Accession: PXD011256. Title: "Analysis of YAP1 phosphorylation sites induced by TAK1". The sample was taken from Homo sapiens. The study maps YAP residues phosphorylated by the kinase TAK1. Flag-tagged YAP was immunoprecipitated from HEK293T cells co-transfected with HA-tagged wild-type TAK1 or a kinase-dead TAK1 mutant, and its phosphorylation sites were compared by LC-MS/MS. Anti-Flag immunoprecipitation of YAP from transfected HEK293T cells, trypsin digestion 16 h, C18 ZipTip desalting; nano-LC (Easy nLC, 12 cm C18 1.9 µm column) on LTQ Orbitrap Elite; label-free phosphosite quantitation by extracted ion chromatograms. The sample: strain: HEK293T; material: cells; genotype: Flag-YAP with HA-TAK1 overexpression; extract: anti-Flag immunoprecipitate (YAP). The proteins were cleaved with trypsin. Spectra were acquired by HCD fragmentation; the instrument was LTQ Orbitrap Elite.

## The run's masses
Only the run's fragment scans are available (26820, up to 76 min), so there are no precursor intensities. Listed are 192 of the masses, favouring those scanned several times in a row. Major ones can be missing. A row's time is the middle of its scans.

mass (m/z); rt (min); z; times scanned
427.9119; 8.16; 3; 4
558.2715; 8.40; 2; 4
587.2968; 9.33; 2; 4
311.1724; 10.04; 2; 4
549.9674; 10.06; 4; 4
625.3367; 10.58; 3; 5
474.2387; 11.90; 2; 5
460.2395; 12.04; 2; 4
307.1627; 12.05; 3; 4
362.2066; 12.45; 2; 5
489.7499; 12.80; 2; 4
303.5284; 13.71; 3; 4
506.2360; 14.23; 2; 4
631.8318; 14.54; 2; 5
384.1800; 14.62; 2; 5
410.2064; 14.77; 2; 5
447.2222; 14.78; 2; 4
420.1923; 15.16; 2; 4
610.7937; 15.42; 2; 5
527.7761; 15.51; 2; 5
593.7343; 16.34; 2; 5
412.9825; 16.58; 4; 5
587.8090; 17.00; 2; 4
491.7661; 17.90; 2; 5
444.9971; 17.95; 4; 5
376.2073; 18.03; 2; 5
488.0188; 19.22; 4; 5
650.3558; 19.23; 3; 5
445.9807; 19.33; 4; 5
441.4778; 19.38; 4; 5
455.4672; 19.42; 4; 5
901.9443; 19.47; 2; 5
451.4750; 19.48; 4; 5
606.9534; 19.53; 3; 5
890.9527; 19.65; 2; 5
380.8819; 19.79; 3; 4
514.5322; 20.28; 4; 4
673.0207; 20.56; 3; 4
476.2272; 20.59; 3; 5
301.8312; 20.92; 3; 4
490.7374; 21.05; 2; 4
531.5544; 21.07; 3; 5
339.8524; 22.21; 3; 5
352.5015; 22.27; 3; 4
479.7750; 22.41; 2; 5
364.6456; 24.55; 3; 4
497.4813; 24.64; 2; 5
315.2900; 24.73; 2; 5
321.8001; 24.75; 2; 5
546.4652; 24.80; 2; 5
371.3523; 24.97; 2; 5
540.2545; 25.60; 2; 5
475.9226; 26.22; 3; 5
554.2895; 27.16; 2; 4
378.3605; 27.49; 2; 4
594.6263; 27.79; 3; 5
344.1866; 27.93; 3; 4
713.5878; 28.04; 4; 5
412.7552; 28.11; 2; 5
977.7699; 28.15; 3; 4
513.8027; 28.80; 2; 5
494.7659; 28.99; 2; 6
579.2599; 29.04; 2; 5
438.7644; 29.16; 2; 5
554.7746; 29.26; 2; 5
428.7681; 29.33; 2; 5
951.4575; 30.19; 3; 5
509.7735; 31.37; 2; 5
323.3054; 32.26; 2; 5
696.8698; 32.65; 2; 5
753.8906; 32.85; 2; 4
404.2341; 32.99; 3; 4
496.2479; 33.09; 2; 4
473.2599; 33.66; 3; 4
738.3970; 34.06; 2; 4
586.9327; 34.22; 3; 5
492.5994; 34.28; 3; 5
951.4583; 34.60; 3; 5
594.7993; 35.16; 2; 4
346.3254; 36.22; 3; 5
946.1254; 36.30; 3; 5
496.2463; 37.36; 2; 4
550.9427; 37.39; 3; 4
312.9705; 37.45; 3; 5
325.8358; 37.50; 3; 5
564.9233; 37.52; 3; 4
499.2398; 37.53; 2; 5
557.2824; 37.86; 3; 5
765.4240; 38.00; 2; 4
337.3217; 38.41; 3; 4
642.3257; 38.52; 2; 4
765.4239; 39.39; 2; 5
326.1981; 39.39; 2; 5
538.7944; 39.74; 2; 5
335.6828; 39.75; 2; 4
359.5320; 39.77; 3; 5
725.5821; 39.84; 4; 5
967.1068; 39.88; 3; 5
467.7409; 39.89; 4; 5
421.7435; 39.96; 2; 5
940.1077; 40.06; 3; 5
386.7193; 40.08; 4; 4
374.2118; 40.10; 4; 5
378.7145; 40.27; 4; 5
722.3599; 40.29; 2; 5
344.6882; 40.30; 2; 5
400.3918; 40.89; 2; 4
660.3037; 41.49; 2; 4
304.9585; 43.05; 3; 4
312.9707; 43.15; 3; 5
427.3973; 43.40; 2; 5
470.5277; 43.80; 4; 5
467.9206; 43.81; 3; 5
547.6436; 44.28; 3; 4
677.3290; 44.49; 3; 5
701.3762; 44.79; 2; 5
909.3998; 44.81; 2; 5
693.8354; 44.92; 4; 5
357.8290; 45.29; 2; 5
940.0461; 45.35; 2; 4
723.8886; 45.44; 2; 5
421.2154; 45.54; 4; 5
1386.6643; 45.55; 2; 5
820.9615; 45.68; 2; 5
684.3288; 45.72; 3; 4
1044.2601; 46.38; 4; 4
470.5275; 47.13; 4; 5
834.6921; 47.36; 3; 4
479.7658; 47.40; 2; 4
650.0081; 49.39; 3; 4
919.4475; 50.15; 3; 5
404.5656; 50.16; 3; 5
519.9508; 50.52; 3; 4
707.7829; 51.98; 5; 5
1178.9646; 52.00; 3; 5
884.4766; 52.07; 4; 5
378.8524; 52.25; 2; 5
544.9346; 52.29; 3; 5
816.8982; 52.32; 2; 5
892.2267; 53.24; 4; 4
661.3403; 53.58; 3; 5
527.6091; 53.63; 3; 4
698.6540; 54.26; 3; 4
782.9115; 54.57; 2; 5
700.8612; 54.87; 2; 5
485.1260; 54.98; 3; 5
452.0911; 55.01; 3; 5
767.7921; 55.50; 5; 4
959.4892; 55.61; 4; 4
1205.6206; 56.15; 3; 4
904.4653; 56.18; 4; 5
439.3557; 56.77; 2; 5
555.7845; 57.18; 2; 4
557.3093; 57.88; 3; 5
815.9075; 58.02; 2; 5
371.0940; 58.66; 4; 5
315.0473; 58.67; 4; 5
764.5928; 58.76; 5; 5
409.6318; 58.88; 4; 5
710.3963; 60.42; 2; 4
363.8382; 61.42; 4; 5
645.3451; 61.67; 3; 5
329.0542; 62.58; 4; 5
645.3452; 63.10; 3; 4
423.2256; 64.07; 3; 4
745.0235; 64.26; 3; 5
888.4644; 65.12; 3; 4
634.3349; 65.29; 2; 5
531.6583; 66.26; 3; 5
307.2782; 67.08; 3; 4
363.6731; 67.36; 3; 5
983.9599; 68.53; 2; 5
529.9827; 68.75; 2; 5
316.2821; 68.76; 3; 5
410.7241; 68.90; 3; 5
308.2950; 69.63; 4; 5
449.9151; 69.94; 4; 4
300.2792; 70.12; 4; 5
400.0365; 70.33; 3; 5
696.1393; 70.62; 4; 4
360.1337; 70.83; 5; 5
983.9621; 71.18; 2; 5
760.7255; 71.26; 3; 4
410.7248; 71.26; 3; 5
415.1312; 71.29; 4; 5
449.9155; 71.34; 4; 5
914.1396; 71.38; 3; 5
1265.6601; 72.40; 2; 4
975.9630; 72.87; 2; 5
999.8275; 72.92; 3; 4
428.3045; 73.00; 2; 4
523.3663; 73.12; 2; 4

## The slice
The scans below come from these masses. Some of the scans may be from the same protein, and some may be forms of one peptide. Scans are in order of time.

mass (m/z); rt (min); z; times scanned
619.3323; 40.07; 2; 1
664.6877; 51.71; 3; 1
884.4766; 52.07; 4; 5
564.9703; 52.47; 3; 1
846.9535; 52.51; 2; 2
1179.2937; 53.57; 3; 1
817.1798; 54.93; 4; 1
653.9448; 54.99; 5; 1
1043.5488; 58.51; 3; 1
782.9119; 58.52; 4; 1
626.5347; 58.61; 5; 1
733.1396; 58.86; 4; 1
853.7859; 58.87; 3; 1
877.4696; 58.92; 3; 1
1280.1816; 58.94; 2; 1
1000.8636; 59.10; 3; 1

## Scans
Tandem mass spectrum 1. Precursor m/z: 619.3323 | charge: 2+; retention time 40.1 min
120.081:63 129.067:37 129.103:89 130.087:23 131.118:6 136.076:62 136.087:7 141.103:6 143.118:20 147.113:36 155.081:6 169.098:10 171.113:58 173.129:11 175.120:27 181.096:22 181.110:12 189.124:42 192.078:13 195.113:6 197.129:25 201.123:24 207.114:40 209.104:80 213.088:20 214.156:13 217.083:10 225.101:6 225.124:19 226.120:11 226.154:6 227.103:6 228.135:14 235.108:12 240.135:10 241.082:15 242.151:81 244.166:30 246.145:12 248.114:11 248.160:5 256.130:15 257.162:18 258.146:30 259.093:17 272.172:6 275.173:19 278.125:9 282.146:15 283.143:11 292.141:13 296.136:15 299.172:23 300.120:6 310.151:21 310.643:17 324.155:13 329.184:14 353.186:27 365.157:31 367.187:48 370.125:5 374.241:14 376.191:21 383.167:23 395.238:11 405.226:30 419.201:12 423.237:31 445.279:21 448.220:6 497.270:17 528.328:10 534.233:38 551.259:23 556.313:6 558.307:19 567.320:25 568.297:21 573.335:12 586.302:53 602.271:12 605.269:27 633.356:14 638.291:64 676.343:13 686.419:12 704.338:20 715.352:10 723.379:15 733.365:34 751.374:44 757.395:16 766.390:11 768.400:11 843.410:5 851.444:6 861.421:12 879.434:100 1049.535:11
Peaks accounted for: 171.113 = y2-H2O, 181.110 = a2, 189.124 = y2, 209.104 = b2, 228.135 = y3-H2O, 242.151 = LGA internal, 246.145 = y3, 256.130 = SPA internal, 278.125 = b3-H2O, 296.136 = b3, 299.172 = QLG internal, 310.643 = b7-H2O++, 329.184 = SLQ internal, 365.157 = b4-H2O, 367.187 = b8-H2O++, 376.191 = b8++, 383.167 = b4, 497.270 = PASLQ internal, 551.259 = b6, 638.291 = b7, 723.379 = a8, 733.365 = b8-H2O, 751.374 = b8, 861.421 = b9-H2O, 879.434 = b9, 1049.535 = b11
Best candidate: AHSSPASLQLGAV
Certainty: 0.99
Protein: Transcriptional coactivator YAP1 (YAP1, P46937)

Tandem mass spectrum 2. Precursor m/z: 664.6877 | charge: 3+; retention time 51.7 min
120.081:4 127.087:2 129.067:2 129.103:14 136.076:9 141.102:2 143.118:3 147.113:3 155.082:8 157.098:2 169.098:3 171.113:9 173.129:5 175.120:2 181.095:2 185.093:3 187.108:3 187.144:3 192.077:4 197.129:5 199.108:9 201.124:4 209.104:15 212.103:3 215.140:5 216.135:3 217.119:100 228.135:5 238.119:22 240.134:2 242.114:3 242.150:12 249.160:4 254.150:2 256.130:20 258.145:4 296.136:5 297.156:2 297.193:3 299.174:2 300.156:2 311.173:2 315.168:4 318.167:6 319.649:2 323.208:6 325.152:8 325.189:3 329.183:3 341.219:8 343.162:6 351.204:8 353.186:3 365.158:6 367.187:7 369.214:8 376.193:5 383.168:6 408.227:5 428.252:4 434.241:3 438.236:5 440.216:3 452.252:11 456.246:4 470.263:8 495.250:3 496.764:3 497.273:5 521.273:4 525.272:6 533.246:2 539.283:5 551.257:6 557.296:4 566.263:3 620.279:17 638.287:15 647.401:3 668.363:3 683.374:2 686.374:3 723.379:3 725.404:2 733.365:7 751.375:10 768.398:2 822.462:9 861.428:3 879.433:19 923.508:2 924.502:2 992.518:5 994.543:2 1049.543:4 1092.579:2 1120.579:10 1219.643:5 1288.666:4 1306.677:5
Against scan 1, the neutral mass is about 754.39 Da heavier. Recurring here: that scan's b3, b4, b6, b7, b8, b8++, b9 and b11.
Peaks accounted for: 127.087 = PG-CO internal, 129.067 = GA internal, 141.102 = PA-CO internal, 143.118 = LG-CO internal, 155.082 = PG internal, 157.098 = SP-CO internal, 169.098 = PA internal, 171.113 = LG internal, 173.129 = SL-CO internal, 185.093 = SP internal, 187.108 = VS internal, 187.144 = TL-CO internal, 197.129 = TL-H2O internal, 199.108 = y2-H2O, 201.124 = SL internal, 209.104 = b2, 215.140 = TL internal, 217.119 = y2, 228.135 = GAV internal, 238.119 = SPA-H2O internal, 240.134 = AVS-H2O internal, 242.114 = SPG internal, 242.150 = LQ internal, 256.130 = SPA internal, 258.145 = AVS internal, 296.136 = b3, 299.174 = QLG internal, 300.156 = y3-H2O, 311.173 = SLQ-H2O internal, 315.168 = GAVS internal, 318.167 = y3, 319.649 = b7++, 329.183 = SLQ internal, 341.219 = LGAV internal, 343.162 = SSPA internal, 365.158 = b4-H2O, 367.187 = b8-H2O++, 369.214 = PASL internal, 376.193 = b8++, 383.168 = b4, 440.216 = b9++, 470.263 = PGTLT internal, 496.764 = b10++, 497.273 = PASLQ internal, 525.272 = b11++, 533.246 = b6-H2O, 551.257 = b6, 620.279 = b7-H2O, 638.287 = b7, 668.363 = y7-H2O, 686.374 = y7, 723.379 = a8, 733.365 = b8-H2O, 751.375 = b8, 861.428 = b9-H2O, 879.433 = b9, 992.518 = b10, 1049.543 = b11, 1092.579 = a12, 1120.579 = b12, 1219.643 = b13, 1288.666 = b14-H2O, 1306.677 = b14
Best candidate: AHSSPASLQLGAVSPGTLTPT
Certainty: 0.99
Protein: Transcriptional coactivator YAP1 (YAP1, P46937)

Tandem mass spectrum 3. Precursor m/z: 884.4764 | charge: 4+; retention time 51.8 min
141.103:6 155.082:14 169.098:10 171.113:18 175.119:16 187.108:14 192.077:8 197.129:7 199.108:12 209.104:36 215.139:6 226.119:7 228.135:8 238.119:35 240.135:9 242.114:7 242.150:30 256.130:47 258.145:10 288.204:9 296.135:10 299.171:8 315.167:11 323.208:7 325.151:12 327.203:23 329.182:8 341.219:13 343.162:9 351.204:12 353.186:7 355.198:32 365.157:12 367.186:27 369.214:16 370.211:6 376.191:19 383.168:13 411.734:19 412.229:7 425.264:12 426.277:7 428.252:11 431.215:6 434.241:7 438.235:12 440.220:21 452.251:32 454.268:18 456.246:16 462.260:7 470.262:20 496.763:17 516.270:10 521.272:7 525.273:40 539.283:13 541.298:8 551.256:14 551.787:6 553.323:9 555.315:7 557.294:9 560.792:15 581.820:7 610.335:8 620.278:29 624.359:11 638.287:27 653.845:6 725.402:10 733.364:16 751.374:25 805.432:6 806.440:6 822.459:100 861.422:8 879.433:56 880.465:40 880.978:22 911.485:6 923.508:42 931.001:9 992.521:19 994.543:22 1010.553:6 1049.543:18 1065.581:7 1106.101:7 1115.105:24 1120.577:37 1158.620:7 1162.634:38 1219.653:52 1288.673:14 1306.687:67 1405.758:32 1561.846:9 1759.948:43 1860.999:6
Relative to scan 2, this peptide measures about 1542.84 Da heavier. The peaks in common include scan 2's b9++, b10, b10++, b11, b11++, b12, b13 and b14. Moved by the same mass: that scan's y2 to 1759.948 (y18 here), y3 to 1860.999 (y19 here).
Peaks accounted for: 141.103 = PA-CO internal, 155.082 = PG internal, 169.098 = PA internal, 171.113 = LG internal, 175.119 = y1, 187.108 = VS internal, 197.129 = TL-H2O internal, 199.108 = TP internal, 209.104 = b2, 215.139 = TL internal, 226.119 = GPA internal, 228.135 = GAV internal, 238.119 = SPA-H2O internal, 240.135 = PAA internal, 242.114 = SPG internal, 242.150 = LQ internal, 256.130 = SPA internal, 258.145 = AVS internal, 288.204 = y2, 296.135 = b3, 299.171 = QLG internal, 315.167 = GAVS internal, 329.182 = SLQ internal, 341.219 = LGAV internal, 343.162 = SSPA internal, 355.198 = AVSP internal, 365.157 = b4-H2O, 367.186 = b8-H2O++, 369.214 = PASL internal, 370.211 = QLGA internal, 376.191 = b8++, 383.168 = b4, 411.734 = y7++, 425.264 = y3, 431.215 = b9-H2O++, 438.235 = PAATP internal, 440.220 = b9++, 454.268 = PTGVV internal, 462.260 = y8++, 470.262 = PGTLT internal, 496.763 = b10++, 516.270 = b11-H2O++, 525.273 = b11++, 539.283 = PAATPT internal, 541.298 = PTGVVS internal, 551.256 = b6, 551.787 = b12-H2O++, 553.323 = y4, 560.792 = b12++, 581.820 = y11++, 620.278 = b7-H2O, 624.359 = y5, 638.287 = b7, 653.845 = b14++, 725.402 = y6, 733.364 = b8-H2O, 751.374 = b8, 805.432 = y7-NH3, 822.459 = y7, 861.422 = b9-H2O, 879.433 = b9, 923.508 = y8, 931.001 = y19++, 992.521 = b10, 994.543 = y9, 1049.543 = b11, 1065.581 = y10, 1106.101 = b24-H2O++, 1115.105 = b24++, 1120.577 = b12, 1158.620 = b25++, 1162.634 = y11, 1219.653 = b13, 1288.673 = b14-H2O, 1306.687 = b14, 1405.758 = y14, 1561.846 = y16, 1759.948 = y18, 1860.999 = y19
Best candidate: AHSSPASLQLGAVSPGTLTPTGVVSGPAATPTAQHLR
Certainty: 0.99
Protein: Transcriptional coactivator YAP1 (YAP1, P46937)

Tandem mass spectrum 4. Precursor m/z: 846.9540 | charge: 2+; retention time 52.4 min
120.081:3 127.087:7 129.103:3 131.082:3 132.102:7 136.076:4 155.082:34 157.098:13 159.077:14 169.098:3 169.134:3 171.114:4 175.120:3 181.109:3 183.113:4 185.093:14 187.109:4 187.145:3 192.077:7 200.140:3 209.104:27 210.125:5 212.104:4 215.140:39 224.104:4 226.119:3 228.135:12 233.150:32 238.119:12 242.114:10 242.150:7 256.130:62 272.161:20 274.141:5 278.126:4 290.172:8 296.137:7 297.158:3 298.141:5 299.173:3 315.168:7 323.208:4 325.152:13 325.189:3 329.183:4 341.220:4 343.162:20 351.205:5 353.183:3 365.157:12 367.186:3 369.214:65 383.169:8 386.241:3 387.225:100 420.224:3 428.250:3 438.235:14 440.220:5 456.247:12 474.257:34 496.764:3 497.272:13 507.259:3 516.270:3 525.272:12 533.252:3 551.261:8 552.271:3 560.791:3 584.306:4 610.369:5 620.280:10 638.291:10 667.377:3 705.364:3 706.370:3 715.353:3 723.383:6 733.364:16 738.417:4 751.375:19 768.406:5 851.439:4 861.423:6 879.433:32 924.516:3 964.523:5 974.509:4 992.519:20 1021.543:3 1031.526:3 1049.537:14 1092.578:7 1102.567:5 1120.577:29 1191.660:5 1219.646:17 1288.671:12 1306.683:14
Against scan 2, this peptide measures about 299.15 Da lighter. Shared peaks include scan 2's b9++, b10, b10++, b11, b11++, b12, b13 and b14. Moved by the same mass: that scan's y7 to 387.225 (y4 here).
Peaks accounted for: 127.087 = PG-CO internal, 131.082 = AS-CO internal, 132.102 = y1, 155.082 = PG internal, 157.098 = SP-CO internal, 159.077 = AS internal, 169.098 = PA internal, 171.114 = LG internal, 181.109 = a2, 185.093 = SP internal, 187.109 = VS internal, 209.104 = b2, 215.140 = y2-H2O, 224.104 = SPG-H2O internal, 228.135 = GAV internal, 233.150 = y2, 238.119 = SPA-H2O internal, 242.114 = SPG internal, 242.150 = LQ internal, 256.130 = SPA internal, 272.161 = y3-H2O, 278.126 = b3-H2O, 290.172 = y3, 296.137 = b3, 299.173 = QLG internal, 315.168 = GAVS internal, 329.183 = SLQ internal, 341.220 = LGAV internal, 343.162 = SSPA internal, 365.157 = b4-H2O, 369.214 = y4-H2O, 383.169 = b4, 387.225 = y4, 440.220 = b9++, 456.247 = y5-H2O, 474.257 = y5, 496.764 = b10++, 497.272 = PASLQ internal, 516.270 = b11-H2O++, 525.272 = b11++, 533.252 = b6-H2O, 551.261 = b6, 560.791 = b12++, 620.280 = b7-H2O, 638.291 = b7, 723.383 = a8, 733.364 = b8-H2O, 751.375 = b8, 851.439 = a9, 861.423 = b9-H2O, 879.433 = b9, 924.516 = y10-H2O, 964.523 = a10, 974.509 = b10-H2O, 992.519 = b10, 1021.543 = a11, 1031.526 = b11-H2O, 1049.537 = b11, 1092.578 = a12, 1102.567 = b12-H2O, 1120.577 = b12, 1219.646 = b13, 1288.671 = b14-H2O, 1306.683 = b14
Best candidate: AHSSPASLQLGAVSPGTL
Certainty: 0.99
Protein: Transcriptional coactivator YAP1 (YAP1, P46937)

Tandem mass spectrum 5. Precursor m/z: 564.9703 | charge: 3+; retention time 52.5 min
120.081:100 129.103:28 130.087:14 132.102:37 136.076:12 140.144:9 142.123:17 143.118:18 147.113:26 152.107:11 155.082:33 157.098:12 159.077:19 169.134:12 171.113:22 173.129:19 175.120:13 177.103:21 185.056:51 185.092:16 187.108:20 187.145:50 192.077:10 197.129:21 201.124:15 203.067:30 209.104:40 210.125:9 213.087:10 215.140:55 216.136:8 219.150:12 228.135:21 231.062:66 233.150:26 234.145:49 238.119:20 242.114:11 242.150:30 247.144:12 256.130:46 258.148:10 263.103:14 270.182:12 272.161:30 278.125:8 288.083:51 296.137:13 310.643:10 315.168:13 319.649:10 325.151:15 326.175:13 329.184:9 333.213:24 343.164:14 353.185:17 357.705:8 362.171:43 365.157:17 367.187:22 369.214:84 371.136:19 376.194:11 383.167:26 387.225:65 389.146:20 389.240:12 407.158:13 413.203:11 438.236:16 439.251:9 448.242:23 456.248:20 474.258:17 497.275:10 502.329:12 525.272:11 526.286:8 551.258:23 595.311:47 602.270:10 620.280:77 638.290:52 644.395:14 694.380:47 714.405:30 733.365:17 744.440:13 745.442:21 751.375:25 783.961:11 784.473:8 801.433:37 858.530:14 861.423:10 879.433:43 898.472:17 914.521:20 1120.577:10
Same neutral mass as scan 4, at another charge and at about the same time. Shared peaks include that scan's b8, b9, b11++, b12, y1, y2, y4 and y5.
Peaks accounted for: 132.102 = y1, 209.104 = b2, 215.140 = y2-H2O, 228.135 = GAV internal, 233.150 = y2, 238.119 = SPA-H2O internal, 242.114 = SPG internal, 242.150 = LGA internal, 256.130 = SPA internal, 258.148 = AVS internal, 272.161 = y3-H2O, 278.125 = b3-H2O, 296.137 = b3, 310.643 = b7-H2O++, 315.168 = GAVS internal, 319.649 = b7++, 329.184 = SLQ internal, 343.164 = SSPA internal, 365.157 = b4-H2O, 367.187 = b8-H2O++, 369.214 = y4-H2O, 376.194 = b8++, 383.167 = b4, 387.225 = y4, 456.248 = y5-H2O, 474.258 = y5, 497.275 = PASLQ internal, 525.272 = b11++, 551.258 = b6, 620.280 = b7-H2O, 638.290 = b7, 733.365 = b8-H2O, 751.375 = b8, 861.423 = b9-H2O, 879.433 = b9, 1120.577 = b12
Best candidate: AHSSPASLQLGAVSPGTL
Certainty: 0.99
Protein: Transcriptional coactivator YAP1 (YAP1, P46937)

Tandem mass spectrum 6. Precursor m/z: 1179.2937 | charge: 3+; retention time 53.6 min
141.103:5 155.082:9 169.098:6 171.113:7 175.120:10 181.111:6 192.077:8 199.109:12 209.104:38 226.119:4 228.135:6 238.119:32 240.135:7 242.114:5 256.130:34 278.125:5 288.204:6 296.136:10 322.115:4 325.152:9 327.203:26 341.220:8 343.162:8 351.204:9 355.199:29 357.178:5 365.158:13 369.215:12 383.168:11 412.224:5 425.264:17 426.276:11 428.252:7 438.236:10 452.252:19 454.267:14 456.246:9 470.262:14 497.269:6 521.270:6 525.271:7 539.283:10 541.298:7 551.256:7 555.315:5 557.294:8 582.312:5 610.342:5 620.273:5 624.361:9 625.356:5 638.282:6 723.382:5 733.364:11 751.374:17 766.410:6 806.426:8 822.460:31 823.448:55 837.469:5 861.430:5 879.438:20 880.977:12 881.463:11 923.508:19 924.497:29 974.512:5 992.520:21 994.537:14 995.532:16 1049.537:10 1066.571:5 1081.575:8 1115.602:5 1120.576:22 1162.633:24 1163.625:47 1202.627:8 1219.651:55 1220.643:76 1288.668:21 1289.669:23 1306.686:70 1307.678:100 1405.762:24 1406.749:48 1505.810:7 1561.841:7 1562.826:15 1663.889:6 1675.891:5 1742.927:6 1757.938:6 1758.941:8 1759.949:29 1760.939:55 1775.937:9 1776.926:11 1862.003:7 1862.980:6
Relative to scan 3, this peptide measures about 0.98 Da heavier. The peaks in common include scan 3's b11, b11++, b12, b13, b14, y1, y2 and y3. Moved by the same mass, divided by the ion's charge: scan 3's y7 to 823.448, y7++ to 412.224, y8 to 924.497, y9 to 995.532, y10 to 1066.571.
Peaks accounted for: 141.103 = PA-CO internal, 155.082 = PG internal, 169.098 = PA internal, 171.113 = LG internal, 175.120 = y1, 181.111 = a2, 199.109 = TP internal, 209.104 = b2, 226.119 = GPA internal, 228.135 = GAV internal, 238.119 = SPA-H2O internal, 240.135 = PAA internal, 242.114 = SPG internal, 256.130 = SPA internal, 278.125 = b3-H2O, 288.204 = y2, 296.136 = b3, 341.220 = LGAV internal, 343.162 = SSPA internal, 355.199 = AVSP internal, 357.178 = TPTG internal, 365.158 = b4-H2O, 369.215 = PASL internal, 383.168 = b4, 412.224 = y7++, 425.264 = y3, 438.236 = PAATP internal, 454.267 = PTGVV internal, 470.262 = PGTLT internal, 525.271 = b11++, 539.283 = PAATPT internal, 541.298 = PTGVVS internal, 551.256 = b6, 582.312 = y11++, 620.273 = b7-H2O, 638.282 = b7, 723.382 = a8, 733.364 = b8-H2O, 751.374 = b8, 806.426 = y7-NH3, 823.448 = y7, 861.430 = b9-H2O, 879.438 = b9, 880.977 = y18++, 924.497 = y8, 974.512 = b10-H2O, 992.520 = b10, 995.532 = y9, 1049.537 = b11, 1066.571 = y10, 1115.602 = y23++, 1120.576 = b12, 1163.625 = y11, 1202.627 = b13-NH3, 1219.651 = b13, 1220.643 = y12, 1288.668 = b14-H2O, 1289.669 = b14-NH3, 1306.686 = b14, 1307.678 = y13, 1405.762 = b31++, 1406.749 = y14, 1505.810 = y15, 1562.826 = y16, 1663.889 = y17, 1742.927 = y18-H2O, 1757.938 = b19-H2O, 1758.941 = b19-H2O M+1, 1760.939 = y18, 1775.937 = b19, 1776.926 = b19 M+1, 1862.003 = y19
Best candidate: AHSSPASLQLGAVSPGTLTPTGVVSGPAATPTAQ[+0.9840]HLR
Certainty: 0.80
Protein: Transcriptional coactivator YAP1 (YAP1, P46937), if the peptide is right

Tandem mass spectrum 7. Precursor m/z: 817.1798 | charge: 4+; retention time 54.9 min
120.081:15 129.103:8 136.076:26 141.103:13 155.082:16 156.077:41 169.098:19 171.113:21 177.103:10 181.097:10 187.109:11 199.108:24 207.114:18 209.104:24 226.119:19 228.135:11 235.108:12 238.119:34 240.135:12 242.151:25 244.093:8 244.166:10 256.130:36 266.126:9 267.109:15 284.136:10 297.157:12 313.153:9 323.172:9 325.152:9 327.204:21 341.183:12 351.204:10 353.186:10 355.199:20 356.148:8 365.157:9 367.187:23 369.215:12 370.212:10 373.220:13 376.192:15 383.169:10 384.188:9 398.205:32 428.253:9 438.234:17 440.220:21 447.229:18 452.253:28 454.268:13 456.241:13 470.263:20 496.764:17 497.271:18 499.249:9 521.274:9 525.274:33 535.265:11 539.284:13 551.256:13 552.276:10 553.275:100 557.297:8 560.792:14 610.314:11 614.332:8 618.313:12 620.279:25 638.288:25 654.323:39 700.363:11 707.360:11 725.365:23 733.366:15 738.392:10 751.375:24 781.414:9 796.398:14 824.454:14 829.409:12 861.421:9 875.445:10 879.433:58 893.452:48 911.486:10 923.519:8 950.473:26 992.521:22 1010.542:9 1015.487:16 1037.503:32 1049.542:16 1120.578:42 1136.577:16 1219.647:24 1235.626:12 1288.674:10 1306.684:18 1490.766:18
Relative to scan 3, the neutral mass is about 269.19 Da lighter. Shared peaks include scan 3's b10, b10++, b11, b11++, b12, b12++, b13 and b14. Moved by the same mass: scan 3's y3 to 156.077 (y1 here), y4 to 284.136 (y2 here), y7 to 553.275 (y5 here), y8 to 654.323 (y6 here), y9 to 725.365 (y7 here).
Peaks accounted for: 141.103 = PA-CO internal, 155.082 = PG internal, 156.077 = y1, 169.098 = PA internal, 171.113 = LG internal, 181.097 = TP-H2O internal, 187.109 = VS internal, 199.108 = TP internal, 209.104 = b2, 226.119 = GPA internal, 228.135 = GAV internal, 238.119 = SPA-H2O internal, 240.135 = PAA internal, 242.151 = LQ internal, 256.130 = SPA internal, 266.126 = y2-H2O, 267.109 = y2-NH3, 284.136 = y2, 297.157 = GPAA internal, 313.153 = SGPA internal, 341.183 = VSPG internal, 355.199 = AVSP internal, 365.157 = b4-H2O, 367.187 = b8-H2O++, 369.215 = PASL internal, 370.212 = QLGA internal, 376.192 = b8++, 383.169 = b4, 398.205 = PTAQ internal, 438.234 = PAATP internal, 440.220 = b9++, 447.229 = y9++, 454.268 = PTGVV internal, 470.263 = PGTLT internal, 496.764 = b10++, 497.271 = PASLQ internal, 525.274 = b11++, 535.265 = y5-H2O, 539.284 = PAATPT internal, 551.256 = b6, 552.276 = b12-NH3++, 553.275 = y5, 560.792 = b12++, 620.279 = b7-H2O, 638.288 = b7, 654.323 = y6, 725.365 = y7, 733.366 = b8-H2O, 751.375 = b8, 796.398 = y8, 861.421 = b9-H2O, 875.445 = y9-H2O, 879.433 = b9, 893.452 = y9, 950.473 = y10, 992.521 = b10, 1037.503 = y11, 1049.542 = b11, 1120.578 = b12, 1136.577 = y12, 1219.647 = b13, 1288.674 = b14-H2O, 1306.684 = b14, 1490.766 = y16
Best candidate: AHSSPASLQLGAVSPGTLTPTGVVSGPAATPTAQH
Certainty: 0.99
Protein: Transcriptional coactivator YAP1 (YAP1, P46937)

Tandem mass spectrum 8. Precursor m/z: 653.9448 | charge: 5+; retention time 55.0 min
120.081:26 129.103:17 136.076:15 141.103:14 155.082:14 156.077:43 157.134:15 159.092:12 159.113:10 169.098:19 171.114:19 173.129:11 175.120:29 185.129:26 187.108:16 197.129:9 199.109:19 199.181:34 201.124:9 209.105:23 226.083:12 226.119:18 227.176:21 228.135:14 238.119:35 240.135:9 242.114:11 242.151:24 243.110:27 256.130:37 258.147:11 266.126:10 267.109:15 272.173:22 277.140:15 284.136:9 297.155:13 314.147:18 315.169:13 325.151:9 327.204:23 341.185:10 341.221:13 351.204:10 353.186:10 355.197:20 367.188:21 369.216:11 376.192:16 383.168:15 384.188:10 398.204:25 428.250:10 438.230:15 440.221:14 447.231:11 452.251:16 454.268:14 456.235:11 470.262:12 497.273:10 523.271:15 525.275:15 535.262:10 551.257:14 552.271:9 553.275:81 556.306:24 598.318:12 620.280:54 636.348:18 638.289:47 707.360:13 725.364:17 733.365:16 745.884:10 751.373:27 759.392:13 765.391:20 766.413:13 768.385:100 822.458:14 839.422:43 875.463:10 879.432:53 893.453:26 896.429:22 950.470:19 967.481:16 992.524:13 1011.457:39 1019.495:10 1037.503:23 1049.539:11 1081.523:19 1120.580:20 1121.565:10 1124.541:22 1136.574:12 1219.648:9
Same neutral mass as scan 7, in a different charge state and at about the same time. Recurring here: that scan's y2, y5, y7, y9, y9++, y10, y11 and y12.
Peaks accounted for: 156.077 = y1, 209.105 = b2, 226.119 = GPA internal, 228.135 = GAV internal, 238.119 = SPA-H2O internal, 240.135 = PAA internal, 242.114 = SPG internal, 242.151 = LGA internal, 256.130 = SPA internal, 258.147 = AVS internal, 266.126 = y2-H2O, 267.109 = y2-NH3, 277.140 = y5++, 284.136 = y2, 297.155 = GPAA internal, 315.169 = GAVS internal, 341.185 = VSPG internal, 341.221 = LGAV internal, 355.197 = AVSP internal, 367.188 = b8-H2O++, 369.216 = PASL internal, 376.192 = b8++, 383.168 = b4, 398.204 = PTAQ internal, 438.230 = y9-H2O++, 440.221 = b9++, 447.231 = y9++, 454.268 = PTGVV internal, 470.262 = PGTLT internal, 497.273 = PASLQ internal, 525.275 = b11++, 535.262 = y5-H2O, 551.257 = b6, 552.271 = b12-NH3++, 553.275 = y5, 620.280 = b7-H2O, 638.289 = b7, 707.360 = y7-H2O, 725.364 = y7, 733.365 = b8-H2O, 745.884 = y16++, 751.373 = b8, 879.432 = b9, 893.453 = y9, 950.470 = y10, 992.524 = b10, 1019.495 = y11-H2O, 1037.503 = y11, 1049.539 = b11, 1120.580 = b12, 1136.574 = y12, 1219.648 = b13
Best candidate: AHSSPASLQLGAVSPGTLTPTGVVSGPAATPTAQH
Certainty: 0.99
Protein: Transcriptional coactivator YAP1 (YAP1, P46937)

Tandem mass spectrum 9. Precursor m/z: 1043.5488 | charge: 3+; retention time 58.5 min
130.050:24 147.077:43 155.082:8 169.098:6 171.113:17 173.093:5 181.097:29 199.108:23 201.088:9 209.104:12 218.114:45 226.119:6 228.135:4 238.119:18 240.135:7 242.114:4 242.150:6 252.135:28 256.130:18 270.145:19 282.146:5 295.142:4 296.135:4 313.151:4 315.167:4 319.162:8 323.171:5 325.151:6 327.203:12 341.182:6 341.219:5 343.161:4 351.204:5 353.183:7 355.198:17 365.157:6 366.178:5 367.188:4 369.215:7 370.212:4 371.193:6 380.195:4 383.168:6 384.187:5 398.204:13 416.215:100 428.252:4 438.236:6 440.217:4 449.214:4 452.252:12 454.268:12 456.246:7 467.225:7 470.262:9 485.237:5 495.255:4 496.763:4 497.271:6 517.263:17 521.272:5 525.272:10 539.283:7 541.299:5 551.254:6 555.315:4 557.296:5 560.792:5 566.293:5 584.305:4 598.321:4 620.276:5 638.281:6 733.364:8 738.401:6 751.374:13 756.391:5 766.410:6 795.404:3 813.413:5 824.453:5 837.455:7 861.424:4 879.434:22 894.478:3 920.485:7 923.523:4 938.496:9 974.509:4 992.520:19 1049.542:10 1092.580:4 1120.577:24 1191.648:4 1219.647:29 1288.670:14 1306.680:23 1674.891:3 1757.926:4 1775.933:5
Against scan 8, this peptide measures about 137.06 Da lighter. Shared peaks include scan 8's b8, b9, b9++, b10, b11, b11++, b12 and b13. Shifted by that mass: scan 8's y2 to 147.077 (y1 here), y5 to 416.215 (y4 here), y9 to 756.391 (y8 here), y10 to 813.413 (y9 here).
Peaks accounted for: 130.050 = y1-NH3, 147.077 = y1, 155.082 = PG internal, 169.098 = PA internal, 171.113 = LG internal, 173.093 = AT internal, 181.097 = TP-H2O internal, 199.108 = TP internal, 201.088 = y2-NH3, 209.104 = b2, 218.114 = y2, 226.119 = GPA internal, 228.135 = GAV internal, 238.119 = SPA-H2O internal, 240.135 = PAA internal, 242.114 = SPG internal, 242.150 = LQ internal, 252.135 = ATP-H2O internal, 256.130 = SPA internal, 270.145 = ATP internal, 296.135 = b3, 313.151 = SGPA internal, 315.167 = GAVS internal, 319.162 = y3, 341.182 = VSPG internal, 341.219 = LGAV internal, 343.161 = SSPA internal, 355.198 = AVSP internal, 365.157 = b4-H2O, 367.188 = b8-H2O++, 369.215 = PASL internal, 370.212 = QLGA internal, 371.193 = ATPT internal, 383.168 = b4, 398.204 = y4-H2O, 416.215 = y4, 438.236 = PAATP internal, 440.217 = b9++, 454.268 = PTGVV internal, 470.262 = PGTLT internal, 496.763 = b10++, 497.271 = PASLQ internal, 517.263 = y5, 525.272 = b11++, 539.283 = PAATPT internal, 541.299 = PTGVVS internal, 551.254 = b6, 560.792 = b12++, 620.276 = b7-H2O, 733.364 = b8-H2O, 751.374 = b8, 756.391 = y8, 795.404 = y9-H2O, 813.413 = y9, 861.424 = b9-H2O, 879.434 = b9, 974.509 = b10-H2O, 992.520 = b10, 1049.542 = b11, 1092.580 = a12, 1120.577 = b12, 1191.648 = a13, 1219.647 = b13, 1288.670 = b14-H2O, 1306.680 = b14, 1674.891 = b18, 1757.926 = b19-H2O, 1775.933 = b19
Best candidate: AHSSPASLQLGAVSPGTLTPTGVVSGPAATPTAQ
Certainty: 0.99
Protein: Transcriptional coactivator YAP1 (YAP1, P46937)

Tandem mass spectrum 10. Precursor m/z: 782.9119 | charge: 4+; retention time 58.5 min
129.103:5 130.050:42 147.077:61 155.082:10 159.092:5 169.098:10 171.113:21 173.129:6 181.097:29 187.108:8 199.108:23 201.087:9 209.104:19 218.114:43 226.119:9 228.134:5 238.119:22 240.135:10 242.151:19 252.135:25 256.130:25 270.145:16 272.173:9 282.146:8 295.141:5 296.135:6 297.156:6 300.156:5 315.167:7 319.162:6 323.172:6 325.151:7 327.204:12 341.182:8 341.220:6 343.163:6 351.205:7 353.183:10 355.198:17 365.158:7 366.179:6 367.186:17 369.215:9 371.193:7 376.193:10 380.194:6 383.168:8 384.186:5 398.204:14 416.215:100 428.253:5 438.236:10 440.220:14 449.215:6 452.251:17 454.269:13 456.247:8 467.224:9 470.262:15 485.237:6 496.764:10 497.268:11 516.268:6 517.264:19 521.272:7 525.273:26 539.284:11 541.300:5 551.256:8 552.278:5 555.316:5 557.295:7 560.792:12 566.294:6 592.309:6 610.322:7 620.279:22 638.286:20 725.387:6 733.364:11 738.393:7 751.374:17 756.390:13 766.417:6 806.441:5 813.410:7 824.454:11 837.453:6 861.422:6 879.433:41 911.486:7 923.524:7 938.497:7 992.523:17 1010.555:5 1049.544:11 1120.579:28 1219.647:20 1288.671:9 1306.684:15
Same neutral mass as scan 9, at another charge and at about the same time. The peaks in common include that scan's b14, y1, y2, y3, y4, y5, y8 and y9.
Peaks accounted for: 130.050 = y1-NH3, 147.077 = y1, 155.082 = PG internal, 169.098 = PA internal, 171.113 = LG internal, 181.097 = TP-H2O internal, 187.108 = VS internal, 199.108 = TP internal, 201.087 = y2-NH3, 209.104 = b2, 218.114 = y2, 226.119 = GPA internal, 228.134 = GAV internal, 238.119 = SPA-H2O internal, 240.135 = PAA internal, 242.151 = LQ internal, 252.135 = ATP-H2O internal, 256.130 = SPA internal, 270.145 = ATP internal, 282.146 = TPT-H2O internal, 296.135 = b3, 297.156 = GPAA internal, 300.156 = TPT internal, 315.167 = GAVS internal, 319.162 = y3, 341.182 = VSPG internal, 341.220 = LGAV internal, 343.163 = SSPA internal, 355.198 = AVSP internal, 365.158 = b4-H2O, 367.186 = b8-H2O++, 369.215 = PASL internal, 371.193 = ATPT internal, 376.193 = b8++, 383.168 = b4, 398.204 = y4-H2O, 416.215 = y4, 438.236 = PAATP internal, 440.220 = b9++, 454.269 = PTGVV internal, 470.262 = PGTLT internal, 496.764 = b10++, 497.268 = b10++ M+1, 516.268 = b11-H2O++, 517.264 = y5, 525.273 = b11++, 539.284 = PAATPT internal, 541.300 = PTGVVS internal, 551.256 = b6, 552.278 = b12-NH3++, 560.792 = b12++, 610.322 = b13++, 620.279 = b7-H2O, 638.286 = b7, 733.364 = b8-H2O, 751.374 = b8, 756.390 = y8, 813.410 = y9, 861.422 = b9-H2O, 879.433 = b9, 992.523 = b10, 1049.544 = b11, 1120.579 = b12, 1219.647 = b13, 1288.671 = b14-H2O, 1306.684 = b14
Best candidate: AHSSPASLQLGAVSPGTLTPTGVVSGPAATPTAQ
Certainty: 0.99
Protein: Transcriptional coactivator YAP1 (YAP1, P46937)

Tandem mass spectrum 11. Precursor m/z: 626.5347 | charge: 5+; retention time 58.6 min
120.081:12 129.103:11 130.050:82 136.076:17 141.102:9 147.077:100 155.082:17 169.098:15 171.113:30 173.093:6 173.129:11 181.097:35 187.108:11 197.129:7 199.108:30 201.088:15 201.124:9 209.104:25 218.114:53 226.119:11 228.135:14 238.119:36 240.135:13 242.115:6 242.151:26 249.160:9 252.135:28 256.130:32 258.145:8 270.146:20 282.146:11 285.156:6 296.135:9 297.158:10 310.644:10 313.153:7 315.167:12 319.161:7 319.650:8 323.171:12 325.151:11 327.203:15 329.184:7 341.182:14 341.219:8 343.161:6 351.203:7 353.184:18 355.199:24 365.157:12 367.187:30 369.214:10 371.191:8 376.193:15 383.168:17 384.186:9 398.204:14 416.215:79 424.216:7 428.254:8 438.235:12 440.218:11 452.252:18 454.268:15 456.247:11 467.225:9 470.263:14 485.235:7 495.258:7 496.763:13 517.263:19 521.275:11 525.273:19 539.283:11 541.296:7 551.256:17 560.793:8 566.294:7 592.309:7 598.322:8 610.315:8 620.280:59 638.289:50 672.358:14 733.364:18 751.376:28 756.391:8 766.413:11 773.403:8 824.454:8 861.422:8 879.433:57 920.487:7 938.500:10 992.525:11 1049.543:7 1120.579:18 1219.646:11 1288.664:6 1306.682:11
Same neutral mass as scan 9, in a different charge state and at about the same time. The peaks in common include that scan's b13, b14, y1, y2, y3, y4, y5 and y8.
Peaks accounted for: 130.050 = y1-NH3, 141.102 = PA-CO internal, 147.077 = y1, 155.082 = PG internal, 169.098 = PA internal, 171.113 = LG internal, 173.093 = AT internal, 173.129 = SL-CO internal, 181.097 = TP-H2O internal, 187.108 = VS internal, 199.108 = TP internal, 201.088 = y2-NH3, 201.124 = SL internal, 209.104 = b2, 218.114 = y2, 226.119 = GPA internal, 228.135 = GAV internal, 238.119 = SPA-H2O internal, 240.135 = PAA internal, 242.115 = SPG internal, 242.151 = LQ internal, 252.135 = ATP-H2O internal, 256.130 = SPA internal, 258.145 = AVS internal, 270.146 = ATP internal, 296.135 = b3, 297.158 = GPAA internal, 310.644 = b7-H2O++, 313.153 = SGPA internal, 315.167 = GAVS internal, 319.161 = y3, 319.650 = b7++, 329.184 = SLQ internal, 341.182 = VSPG internal, 341.219 = LGAV internal, 343.161 = SSPA internal, 355.199 = AVSP internal, 365.157 = b4-H2O, 367.187 = b8-H2O++, 369.214 = PASL internal, 371.191 = ATPT internal, 376.193 = b8++, 383.168 = b4, 398.204 = y4-H2O, 416.215 = y4, 438.235 = PAATP internal, 440.218 = b9++, 454.268 = PTGVV internal, 470.263 = PGTLT internal, 496.763 = b10++, 517.263 = y5, 525.273 = b11++, 539.283 = PAATPT internal, 541.296 = PTGVVS internal, 551.256 = b6, 560.793 = b12++, 620.280 = b7-H2O, 638.289 = b7, 733.364 = b8-H2O, 751.376 = b8, 756.391 = y8, 861.422 = b9-H2O, 879.433 = b9, 992.525 = b10, 1049.543 = b11, 1120.579 = b12, 1219.646 = b13, 1288.664 = b14-H2O, 1306.682 = b14
Best candidate: AHSSPASLQLGAVSPGTLTPTGVVSGPAATPTAQ
Certainty: 0.99
Protein: Transcriptional coactivator YAP1 (YAP1, P46937)

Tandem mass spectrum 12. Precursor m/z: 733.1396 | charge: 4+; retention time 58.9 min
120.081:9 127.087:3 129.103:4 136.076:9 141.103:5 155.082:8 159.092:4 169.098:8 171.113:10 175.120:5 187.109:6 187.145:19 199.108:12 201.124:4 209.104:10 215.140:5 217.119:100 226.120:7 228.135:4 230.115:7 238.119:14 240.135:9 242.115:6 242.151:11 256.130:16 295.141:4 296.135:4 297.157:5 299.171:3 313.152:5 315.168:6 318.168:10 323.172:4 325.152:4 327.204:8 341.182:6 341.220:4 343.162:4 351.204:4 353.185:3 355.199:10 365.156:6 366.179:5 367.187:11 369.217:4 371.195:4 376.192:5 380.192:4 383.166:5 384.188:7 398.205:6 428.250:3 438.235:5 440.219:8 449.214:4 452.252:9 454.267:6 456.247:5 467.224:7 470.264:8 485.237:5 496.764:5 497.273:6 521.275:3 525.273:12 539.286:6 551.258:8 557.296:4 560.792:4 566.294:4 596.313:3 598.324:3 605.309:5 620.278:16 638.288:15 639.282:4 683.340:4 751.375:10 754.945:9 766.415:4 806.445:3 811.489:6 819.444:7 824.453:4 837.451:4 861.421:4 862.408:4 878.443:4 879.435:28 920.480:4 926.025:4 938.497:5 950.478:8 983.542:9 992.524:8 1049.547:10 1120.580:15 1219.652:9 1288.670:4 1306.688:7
Against scan 10, this peptide measures about 199.09 Da lighter. Shared peaks include that scan's b10, b10++, b11, b11++, b12, b12++, b13 and b14. Moved by the same mass: scan 10's y4 to 217.119 (y2 here), y5 to 318.168 (y3 here), y8 to 557.296 (y6 here).
Peaks accounted for: 127.087 = PG-CO internal, 141.103 = PA-CO internal, 155.082 = PG internal, 169.098 = PA internal, 171.113 = LG internal, 187.109 = VS internal, 187.145 = TL-CO internal, 199.108 = y2-H2O, 201.124 = SL internal, 209.104 = b2, 215.140 = TL internal, 217.119 = y2, 226.120 = GPA internal, 228.135 = GAV internal, 238.119 = SPA-H2O internal, 240.135 = PAA internal, 242.115 = SPG internal, 242.151 = LQ internal, 256.130 = SPA internal, 296.135 = b3, 297.157 = GPAA internal, 299.171 = QLG internal, 313.152 = SGPA internal, 315.168 = GAVS internal, 318.168 = y3, 341.182 = VSPG internal, 341.220 = LGAV internal, 343.162 = SSPA internal, 355.199 = AVSP internal, 365.156 = b4-H2O, 367.187 = b8-H2O++, 369.217 = PASL internal, 371.195 = y4-H2O, 376.192 = b8++, 383.166 = b4, 438.235 = PAATP internal, 440.219 = b9++, 454.267 = PTGVV internal, 470.264 = PGTLT internal, 496.764 = b10++, 497.273 = PASLQ internal, 525.273 = b11++, 539.286 = y6-H2O, 551.258 = b6, 557.296 = y6, 560.792 = b12++, 596.313 = y7-H2O, 620.278 = b7-H2O, 638.288 = b7, 683.340 = y8-H2O, 751.375 = b8, 861.421 = b9-H2O, 862.408 = b9-NH3, 879.435 = b9, 938.497 = y11-H2O, 992.524 = b10, 1049.547 = b11, 1120.580 = b12, 1219.652 = b13, 1288.670 = b14-H2O, 1306.688 = b14
Best candidate: AHSSPASLQLGAVSPGTLTPTGVVSGPAATPT
Certainty: 0.90
Protein: Transcriptional coactivator YAP1 (YAP1, P46937)

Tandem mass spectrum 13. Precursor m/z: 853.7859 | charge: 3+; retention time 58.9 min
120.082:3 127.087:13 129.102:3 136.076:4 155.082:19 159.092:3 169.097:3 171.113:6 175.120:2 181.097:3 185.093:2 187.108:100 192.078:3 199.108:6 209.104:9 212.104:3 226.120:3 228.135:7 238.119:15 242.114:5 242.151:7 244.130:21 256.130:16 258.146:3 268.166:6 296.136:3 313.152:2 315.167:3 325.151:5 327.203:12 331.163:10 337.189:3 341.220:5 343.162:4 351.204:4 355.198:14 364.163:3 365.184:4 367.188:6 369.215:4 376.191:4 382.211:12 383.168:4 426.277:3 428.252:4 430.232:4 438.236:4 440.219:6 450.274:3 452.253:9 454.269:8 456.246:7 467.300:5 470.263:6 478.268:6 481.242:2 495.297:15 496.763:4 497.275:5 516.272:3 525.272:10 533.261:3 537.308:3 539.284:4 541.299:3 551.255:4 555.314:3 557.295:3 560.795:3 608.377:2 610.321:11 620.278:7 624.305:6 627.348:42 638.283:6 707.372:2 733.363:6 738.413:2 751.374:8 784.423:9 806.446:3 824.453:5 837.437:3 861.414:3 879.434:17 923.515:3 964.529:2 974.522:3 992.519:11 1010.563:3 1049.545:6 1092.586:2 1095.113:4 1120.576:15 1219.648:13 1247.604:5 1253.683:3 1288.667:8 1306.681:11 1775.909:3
Against scan 12, this peptide measures about 370.19 Da lighter. Recurring here: that scan's b10, b10++, b11, b11++, b12, b12++, b13 and b14. Moved by the same mass: scan 12's y6 to 187.108 (y2 here).
Peaks accounted for: 127.087 = PG-CO internal, 155.082 = PG internal, 169.097 = y2-H2O, 171.113 = LG internal, 181.097 = TP-H2O internal, 185.093 = SP internal, 187.108 = y2, 199.108 = TP internal, 209.104 = b2, 226.120 = y3-H2O, 228.135 = GAV internal, 238.119 = SPA-H2O internal, 242.114 = SPG internal, 242.151 = LQ internal, 244.130 = y3, 256.130 = SPA internal, 258.146 = AVS internal, 296.136 = b3, 313.152 = y4-H2O, 315.167 = GAVS internal, 331.163 = y4, 341.220 = LGAV internal, 343.162 = SSPA internal, 355.198 = AVSP internal, 367.188 = b8-H2O++, 369.215 = PASL internal, 376.191 = b8++, 383.168 = b4, 430.232 = y5, 440.219 = b9++, 454.269 = PTGVV internal, 470.263 = PGTLT internal, 496.763 = b10++, 497.275 = PASLQ internal, 516.272 = b11-H2O++, 525.272 = b11++, 541.299 = PTGVVS internal, 551.255 = b6, 560.795 = b12++, 610.321 = b13++, 620.278 = b7-H2O, 733.363 = b8-H2O, 751.374 = b8, 784.423 = y9, 879.434 = b9, 964.529 = a10, 992.519 = b10, 1049.545 = b11, 1092.586 = a12, 1120.576 = b12, 1219.648 = b13, 1253.683 = y14, 1288.667 = b14-H2O, 1306.681 = b14
Best candidate: AHSSPASLQLGAVSPGTLTPTGVVSGPA
Certainty: 0.99
Protein: Transcriptional coactivator YAP1 (YAP1, P46937)

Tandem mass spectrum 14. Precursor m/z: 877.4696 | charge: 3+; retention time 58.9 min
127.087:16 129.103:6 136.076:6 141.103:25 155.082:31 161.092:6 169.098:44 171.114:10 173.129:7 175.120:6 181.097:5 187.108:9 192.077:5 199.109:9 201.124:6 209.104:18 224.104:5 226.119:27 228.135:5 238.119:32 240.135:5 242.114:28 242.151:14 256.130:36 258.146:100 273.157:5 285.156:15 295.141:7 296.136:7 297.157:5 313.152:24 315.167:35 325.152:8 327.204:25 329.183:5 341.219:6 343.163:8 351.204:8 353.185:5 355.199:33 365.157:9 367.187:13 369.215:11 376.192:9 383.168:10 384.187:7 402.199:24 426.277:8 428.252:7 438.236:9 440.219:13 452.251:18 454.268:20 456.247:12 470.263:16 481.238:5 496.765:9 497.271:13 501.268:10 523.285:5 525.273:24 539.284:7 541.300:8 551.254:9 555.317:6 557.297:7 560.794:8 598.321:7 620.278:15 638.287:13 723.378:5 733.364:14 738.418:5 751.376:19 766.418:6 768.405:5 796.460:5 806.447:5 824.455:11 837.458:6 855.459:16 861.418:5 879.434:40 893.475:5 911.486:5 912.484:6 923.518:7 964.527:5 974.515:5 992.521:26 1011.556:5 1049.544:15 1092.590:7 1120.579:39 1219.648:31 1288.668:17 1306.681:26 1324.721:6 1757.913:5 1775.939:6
Compared with scan 13, this peptide measures about 71.05 Da heavier. Recurring here: scan 13's b10, b10++, b11, b11++, b12, b12++, b13 and b14. Shifted by that mass: that scan's y9 to 855.459 (y10 here), y14 to 1324.721 (y15 here).
Peaks accounted for: 127.087 = PG-CO internal, 141.103 = PA-CO internal, 155.082 = PG internal, 161.092 = y2, 169.098 = PA internal, 171.114 = LG internal, 173.129 = SL-CO internal, 181.097 = TP-H2O internal, 187.108 = VS internal, 199.109 = TP internal, 201.124 = SL internal, 209.104 = b2, 224.104 = SPG-H2O internal, 226.119 = GPA internal, 228.135 = GAV internal, 238.119 = SPA-H2O internal, 240.135 = y3-H2O, 242.114 = SPG internal, 242.151 = LQ internal, 256.130 = SPA internal, 258.146 = y3, 296.136 = b3, 297.157 = y4-H2O, 313.152 = SGPA internal, 315.167 = y4, 329.183 = SLQ internal, 341.219 = LGAV internal, 343.163 = SSPA internal, 355.199 = AVSP internal, 365.157 = b4-H2O, 367.187 = b8-H2O++, 369.215 = PASL internal, 376.192 = b8++, 383.168 = b4, 384.187 = y5-H2O, 402.199 = y5, 440.219 = b9++, 454.268 = PTGVV internal, 470.263 = PGTLT internal, 496.765 = b10++, 497.271 = PASLQ internal, 501.268 = y6, 525.273 = b11++, 541.300 = PTGVVS internal, 551.254 = b6, 560.794 = b12++, 620.278 = b7-H2O, 638.287 = b7, 723.378 = a8, 733.364 = b8-H2O, 751.376 = b8, 837.458 = y10-H2O, 855.459 = y10, 861.418 = b9-H2O, 879.434 = b9, 964.527 = a10, 974.515 = b10-H2O, 992.521 = b10, 1049.544 = b11, 1092.590 = a12, 1120.579 = b12, 1219.648 = b13, 1288.668 = b14-H2O, 1306.681 = b14, 1324.721 = y15, 1757.913 = b19-H2O, 1775.939 = b19
Best candidate: AHSSPASLQLGAVSPGTLTPTGVVSGPAA
Certainty: 0.99
Protein: Transcriptional coactivator YAP1 (YAP1, P46937)

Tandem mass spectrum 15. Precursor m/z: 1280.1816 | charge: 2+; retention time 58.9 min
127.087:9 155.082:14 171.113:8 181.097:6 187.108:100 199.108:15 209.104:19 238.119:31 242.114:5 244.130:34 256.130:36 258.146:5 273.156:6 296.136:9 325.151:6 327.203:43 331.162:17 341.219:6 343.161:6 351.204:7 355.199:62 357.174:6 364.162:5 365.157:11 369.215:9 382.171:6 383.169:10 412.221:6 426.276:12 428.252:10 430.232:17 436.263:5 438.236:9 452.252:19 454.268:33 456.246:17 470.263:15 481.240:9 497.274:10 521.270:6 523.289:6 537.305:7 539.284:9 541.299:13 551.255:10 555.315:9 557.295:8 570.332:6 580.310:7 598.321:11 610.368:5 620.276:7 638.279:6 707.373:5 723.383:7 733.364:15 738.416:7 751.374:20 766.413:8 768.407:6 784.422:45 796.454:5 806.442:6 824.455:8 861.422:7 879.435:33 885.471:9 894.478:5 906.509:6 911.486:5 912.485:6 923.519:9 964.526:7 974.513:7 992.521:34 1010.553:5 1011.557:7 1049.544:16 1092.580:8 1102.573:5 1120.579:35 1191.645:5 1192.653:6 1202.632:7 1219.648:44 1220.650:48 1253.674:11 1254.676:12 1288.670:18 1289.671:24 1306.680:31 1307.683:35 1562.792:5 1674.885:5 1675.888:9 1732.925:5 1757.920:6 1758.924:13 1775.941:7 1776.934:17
The same neutral mass as scan 13, at another charge and at about the same time. Shared peaks include that scan's b13, b14, y2, y3, y4, y5, y9 and y14.
Peaks accounted for: 127.087 = PG-CO internal, 155.082 = PG internal, 171.113 = LG internal, 181.097 = TP-H2O internal, 187.108 = y2, 199.108 = TP internal, 209.104 = b2, 238.119 = SPA-H2O internal, 242.114 = SPG internal, 244.130 = y3, 256.130 = SPA internal, 258.146 = AVS internal, 296.136 = b3, 331.162 = y4, 341.219 = LGAV internal, 343.161 = SSPA internal, 355.199 = AVSP internal, 365.157 = b4-H2O, 369.215 = PASL internal, 383.169 = b4, 412.221 = y5-H2O, 430.232 = y5, 454.268 = PTGVV internal, 470.263 = PGTLT internal, 497.274 = PASLQ internal, 541.299 = PTGVVS internal, 551.255 = b6, 620.276 = b7-H2O, 723.383 = a8, 733.364 = b8-H2O, 751.374 = b8, 766.413 = y9-H2O, 784.422 = y9, 861.422 = b9-H2O, 879.435 = b9, 885.471 = y10, 964.526 = a10, 974.513 = b10-H2O, 992.521 = b10, 1049.544 = b11, 1092.580 = a12, 1102.573 = b12-H2O, 1120.579 = b12, 1191.645 = a13, 1192.653 = a13 M+1, 1219.648 = b13, 1220.650 = b13 M+1, 1253.674 = y14, 1254.676 = y14 M+1, 1288.670 = b14-H2O, 1289.671 = b14-H2O M+1, 1306.680 = b14, 1307.683 = b14 M+1, 1674.885 = b18, 1675.888 = b18 M+1, 1757.920 = b19-H2O, 1758.924 = b19-H2O M+1, 1775.941 = b19
Best candidate: AHSSPASLQLGAVSPGTLTPTGVVSGPA
Certainty: 0.99
Protein: Transcriptional coactivator YAP1 (YAP1, P46937)

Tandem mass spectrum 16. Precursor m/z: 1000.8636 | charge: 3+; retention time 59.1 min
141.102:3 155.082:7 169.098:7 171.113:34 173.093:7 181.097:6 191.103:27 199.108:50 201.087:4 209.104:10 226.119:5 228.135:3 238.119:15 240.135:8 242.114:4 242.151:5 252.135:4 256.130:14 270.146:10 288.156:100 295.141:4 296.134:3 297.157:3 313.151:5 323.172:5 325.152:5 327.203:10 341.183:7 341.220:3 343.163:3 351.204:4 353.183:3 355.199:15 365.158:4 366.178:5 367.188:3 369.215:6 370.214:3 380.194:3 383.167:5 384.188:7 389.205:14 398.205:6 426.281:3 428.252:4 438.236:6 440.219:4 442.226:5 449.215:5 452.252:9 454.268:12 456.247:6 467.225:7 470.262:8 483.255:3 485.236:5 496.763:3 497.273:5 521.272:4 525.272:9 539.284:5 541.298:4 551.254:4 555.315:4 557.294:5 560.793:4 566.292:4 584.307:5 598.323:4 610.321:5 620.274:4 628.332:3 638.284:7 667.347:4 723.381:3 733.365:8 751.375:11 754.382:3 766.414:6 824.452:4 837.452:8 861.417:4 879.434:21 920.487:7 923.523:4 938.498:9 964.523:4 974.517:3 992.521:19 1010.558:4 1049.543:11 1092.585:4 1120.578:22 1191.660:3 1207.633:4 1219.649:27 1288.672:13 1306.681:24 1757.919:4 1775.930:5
Relative to scan 12, the neutral mass is about 71.04 Da heavier. The peaks in common include that scan's b10, b10++, b11, b11++, b12, b12++, b13 and b14. Moved by the same mass: scan 12's y2 to 288.156 (y3 here), y3 to 389.205 (y4 here), y6 to 628.332 (y7 here).
Peaks accounted for: 141.102 = PA-CO internal, 155.082 = PG internal, 169.098 = PA internal, 171.113 = LG internal, 173.093 = y2-H2O, 181.097 = TP-H2O internal, 191.103 = y2, 199.108 = TP internal, 209.104 = b2, 226.119 = GPA internal, 228.135 = GAV internal, 238.119 = SPA-H2O internal, 240.135 = PAA internal, 242.114 = SPG internal, 242.151 = LQ internal, 256.130 = SPA internal, 270.146 = y3-H2O, 288.156 = y3, 296.134 = b3, 297.157 = GPAA internal, 313.151 = SGPA internal, 341.183 = VSPG internal, 341.220 = LGAV internal, 343.163 = SSPA internal, 355.199 = AVSP internal, 365.158 = b4-H2O, 367.188 = b8-H2O++, 369.215 = PASL internal, 383.167 = b4, 389.205 = y4, 438.236 = PAATP internal, 440.219 = b9++, 442.226 = y5-H2O, 454.268 = PTGVV internal, 470.262 = PGTLT internal, 496.763 = b10++, 497.273 = PASLQ internal, 525.272 = b11++, 539.284 = PAATPT internal, 541.298 = PTGVVS internal, 551.254 = b6, 560.793 = b12++, 610.321 = b13++, 620.274 = b7-H2O, 628.332 = y7, 638.284 = b7, 667.347 = y8-H2O, 723.381 = a8, 733.365 = b8-H2O, 751.375 = b8, 754.382 = y9-H2O, 861.417 = b9-H2O, 879.434 = b9, 964.523 = a10, 974.517 = b10-H2O, 992.521 = b10, 1049.543 = b11, 1092.585 = a12, 1120.578 = b12, 1207.633 = y14-H2O, 1219.649 = b13, 1288.672 = b14-H2O, 1306.681 = b14, 1757.919 = b19-H2O, 1775.930 = b19
Best candidate: AHSSPASLQLGAVSPGTLTPTGVVSGPAATPTA
Certainty: 0.98
Protein: Transcriptional coactivator YAP1 (YAP1, P46937)

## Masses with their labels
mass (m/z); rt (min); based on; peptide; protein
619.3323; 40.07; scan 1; AHSSPASLQLGAV; YAP1
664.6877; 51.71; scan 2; AHSSPASLQLGAVSPGTLTPT; YAP1
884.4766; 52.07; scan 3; AHSSPASLQLGAVSPGTLTPTGVVSGPAATPTAQHLR; YAP1
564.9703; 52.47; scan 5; AHSSPASLQLGAVSPGTL; YAP1
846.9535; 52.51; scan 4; AHSSPASLQLGAVSPGTL; YAP1
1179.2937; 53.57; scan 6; AHSSPASLQLGAVSPGTLTPTGVVSGPAATPTAQ[+0.9840]HLR (uncertain); YAP1, if the peptide is right
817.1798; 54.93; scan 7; AHSSPASLQLGAVSPGTLTPTGVVSGPAATPTAQH; YAP1
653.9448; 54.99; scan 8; AHSSPASLQLGAVSPGTLTPTGVVSGPAATPTAQH; YAP1
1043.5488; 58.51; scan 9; AHSSPASLQLGAVSPGTLTPTGVVSGPAATPTAQ; YAP1
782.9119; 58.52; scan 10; AHSSPASLQLGAVSPGTLTPTGVVSGPAATPTAQ; YAP1
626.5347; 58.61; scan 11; AHSSPASLQLGAVSPGTLTPTGVVSGPAATPTAQ; YAP1
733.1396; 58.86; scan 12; AHSSPASLQLGAVSPGTLTPTGVVSGPAATPT; YAP1
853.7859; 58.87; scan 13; AHSSPASLQLGAVSPGTLTPTGVVSGPA; YAP1
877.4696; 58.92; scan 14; AHSSPASLQLGAVSPGTLTPTGVVSGPAA; YAP1
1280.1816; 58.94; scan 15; AHSSPASLQLGAVSPGTLTPTGVVSGPA; YAP1
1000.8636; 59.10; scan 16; AHSSPASLQLGAVSPGTLTPTGVVSGPAATPTA; YAP1

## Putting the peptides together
- Scans 1, 2, 3, 4, 5, 7, 8, 9, 10, 11, 12, 13, 14, 15 and 16: 10 peptides of Transcriptional coactivator YAP1 (YAP1, P46937). These scans cover residues 125-161 of its 504 residues. Scan 6 may belong here too.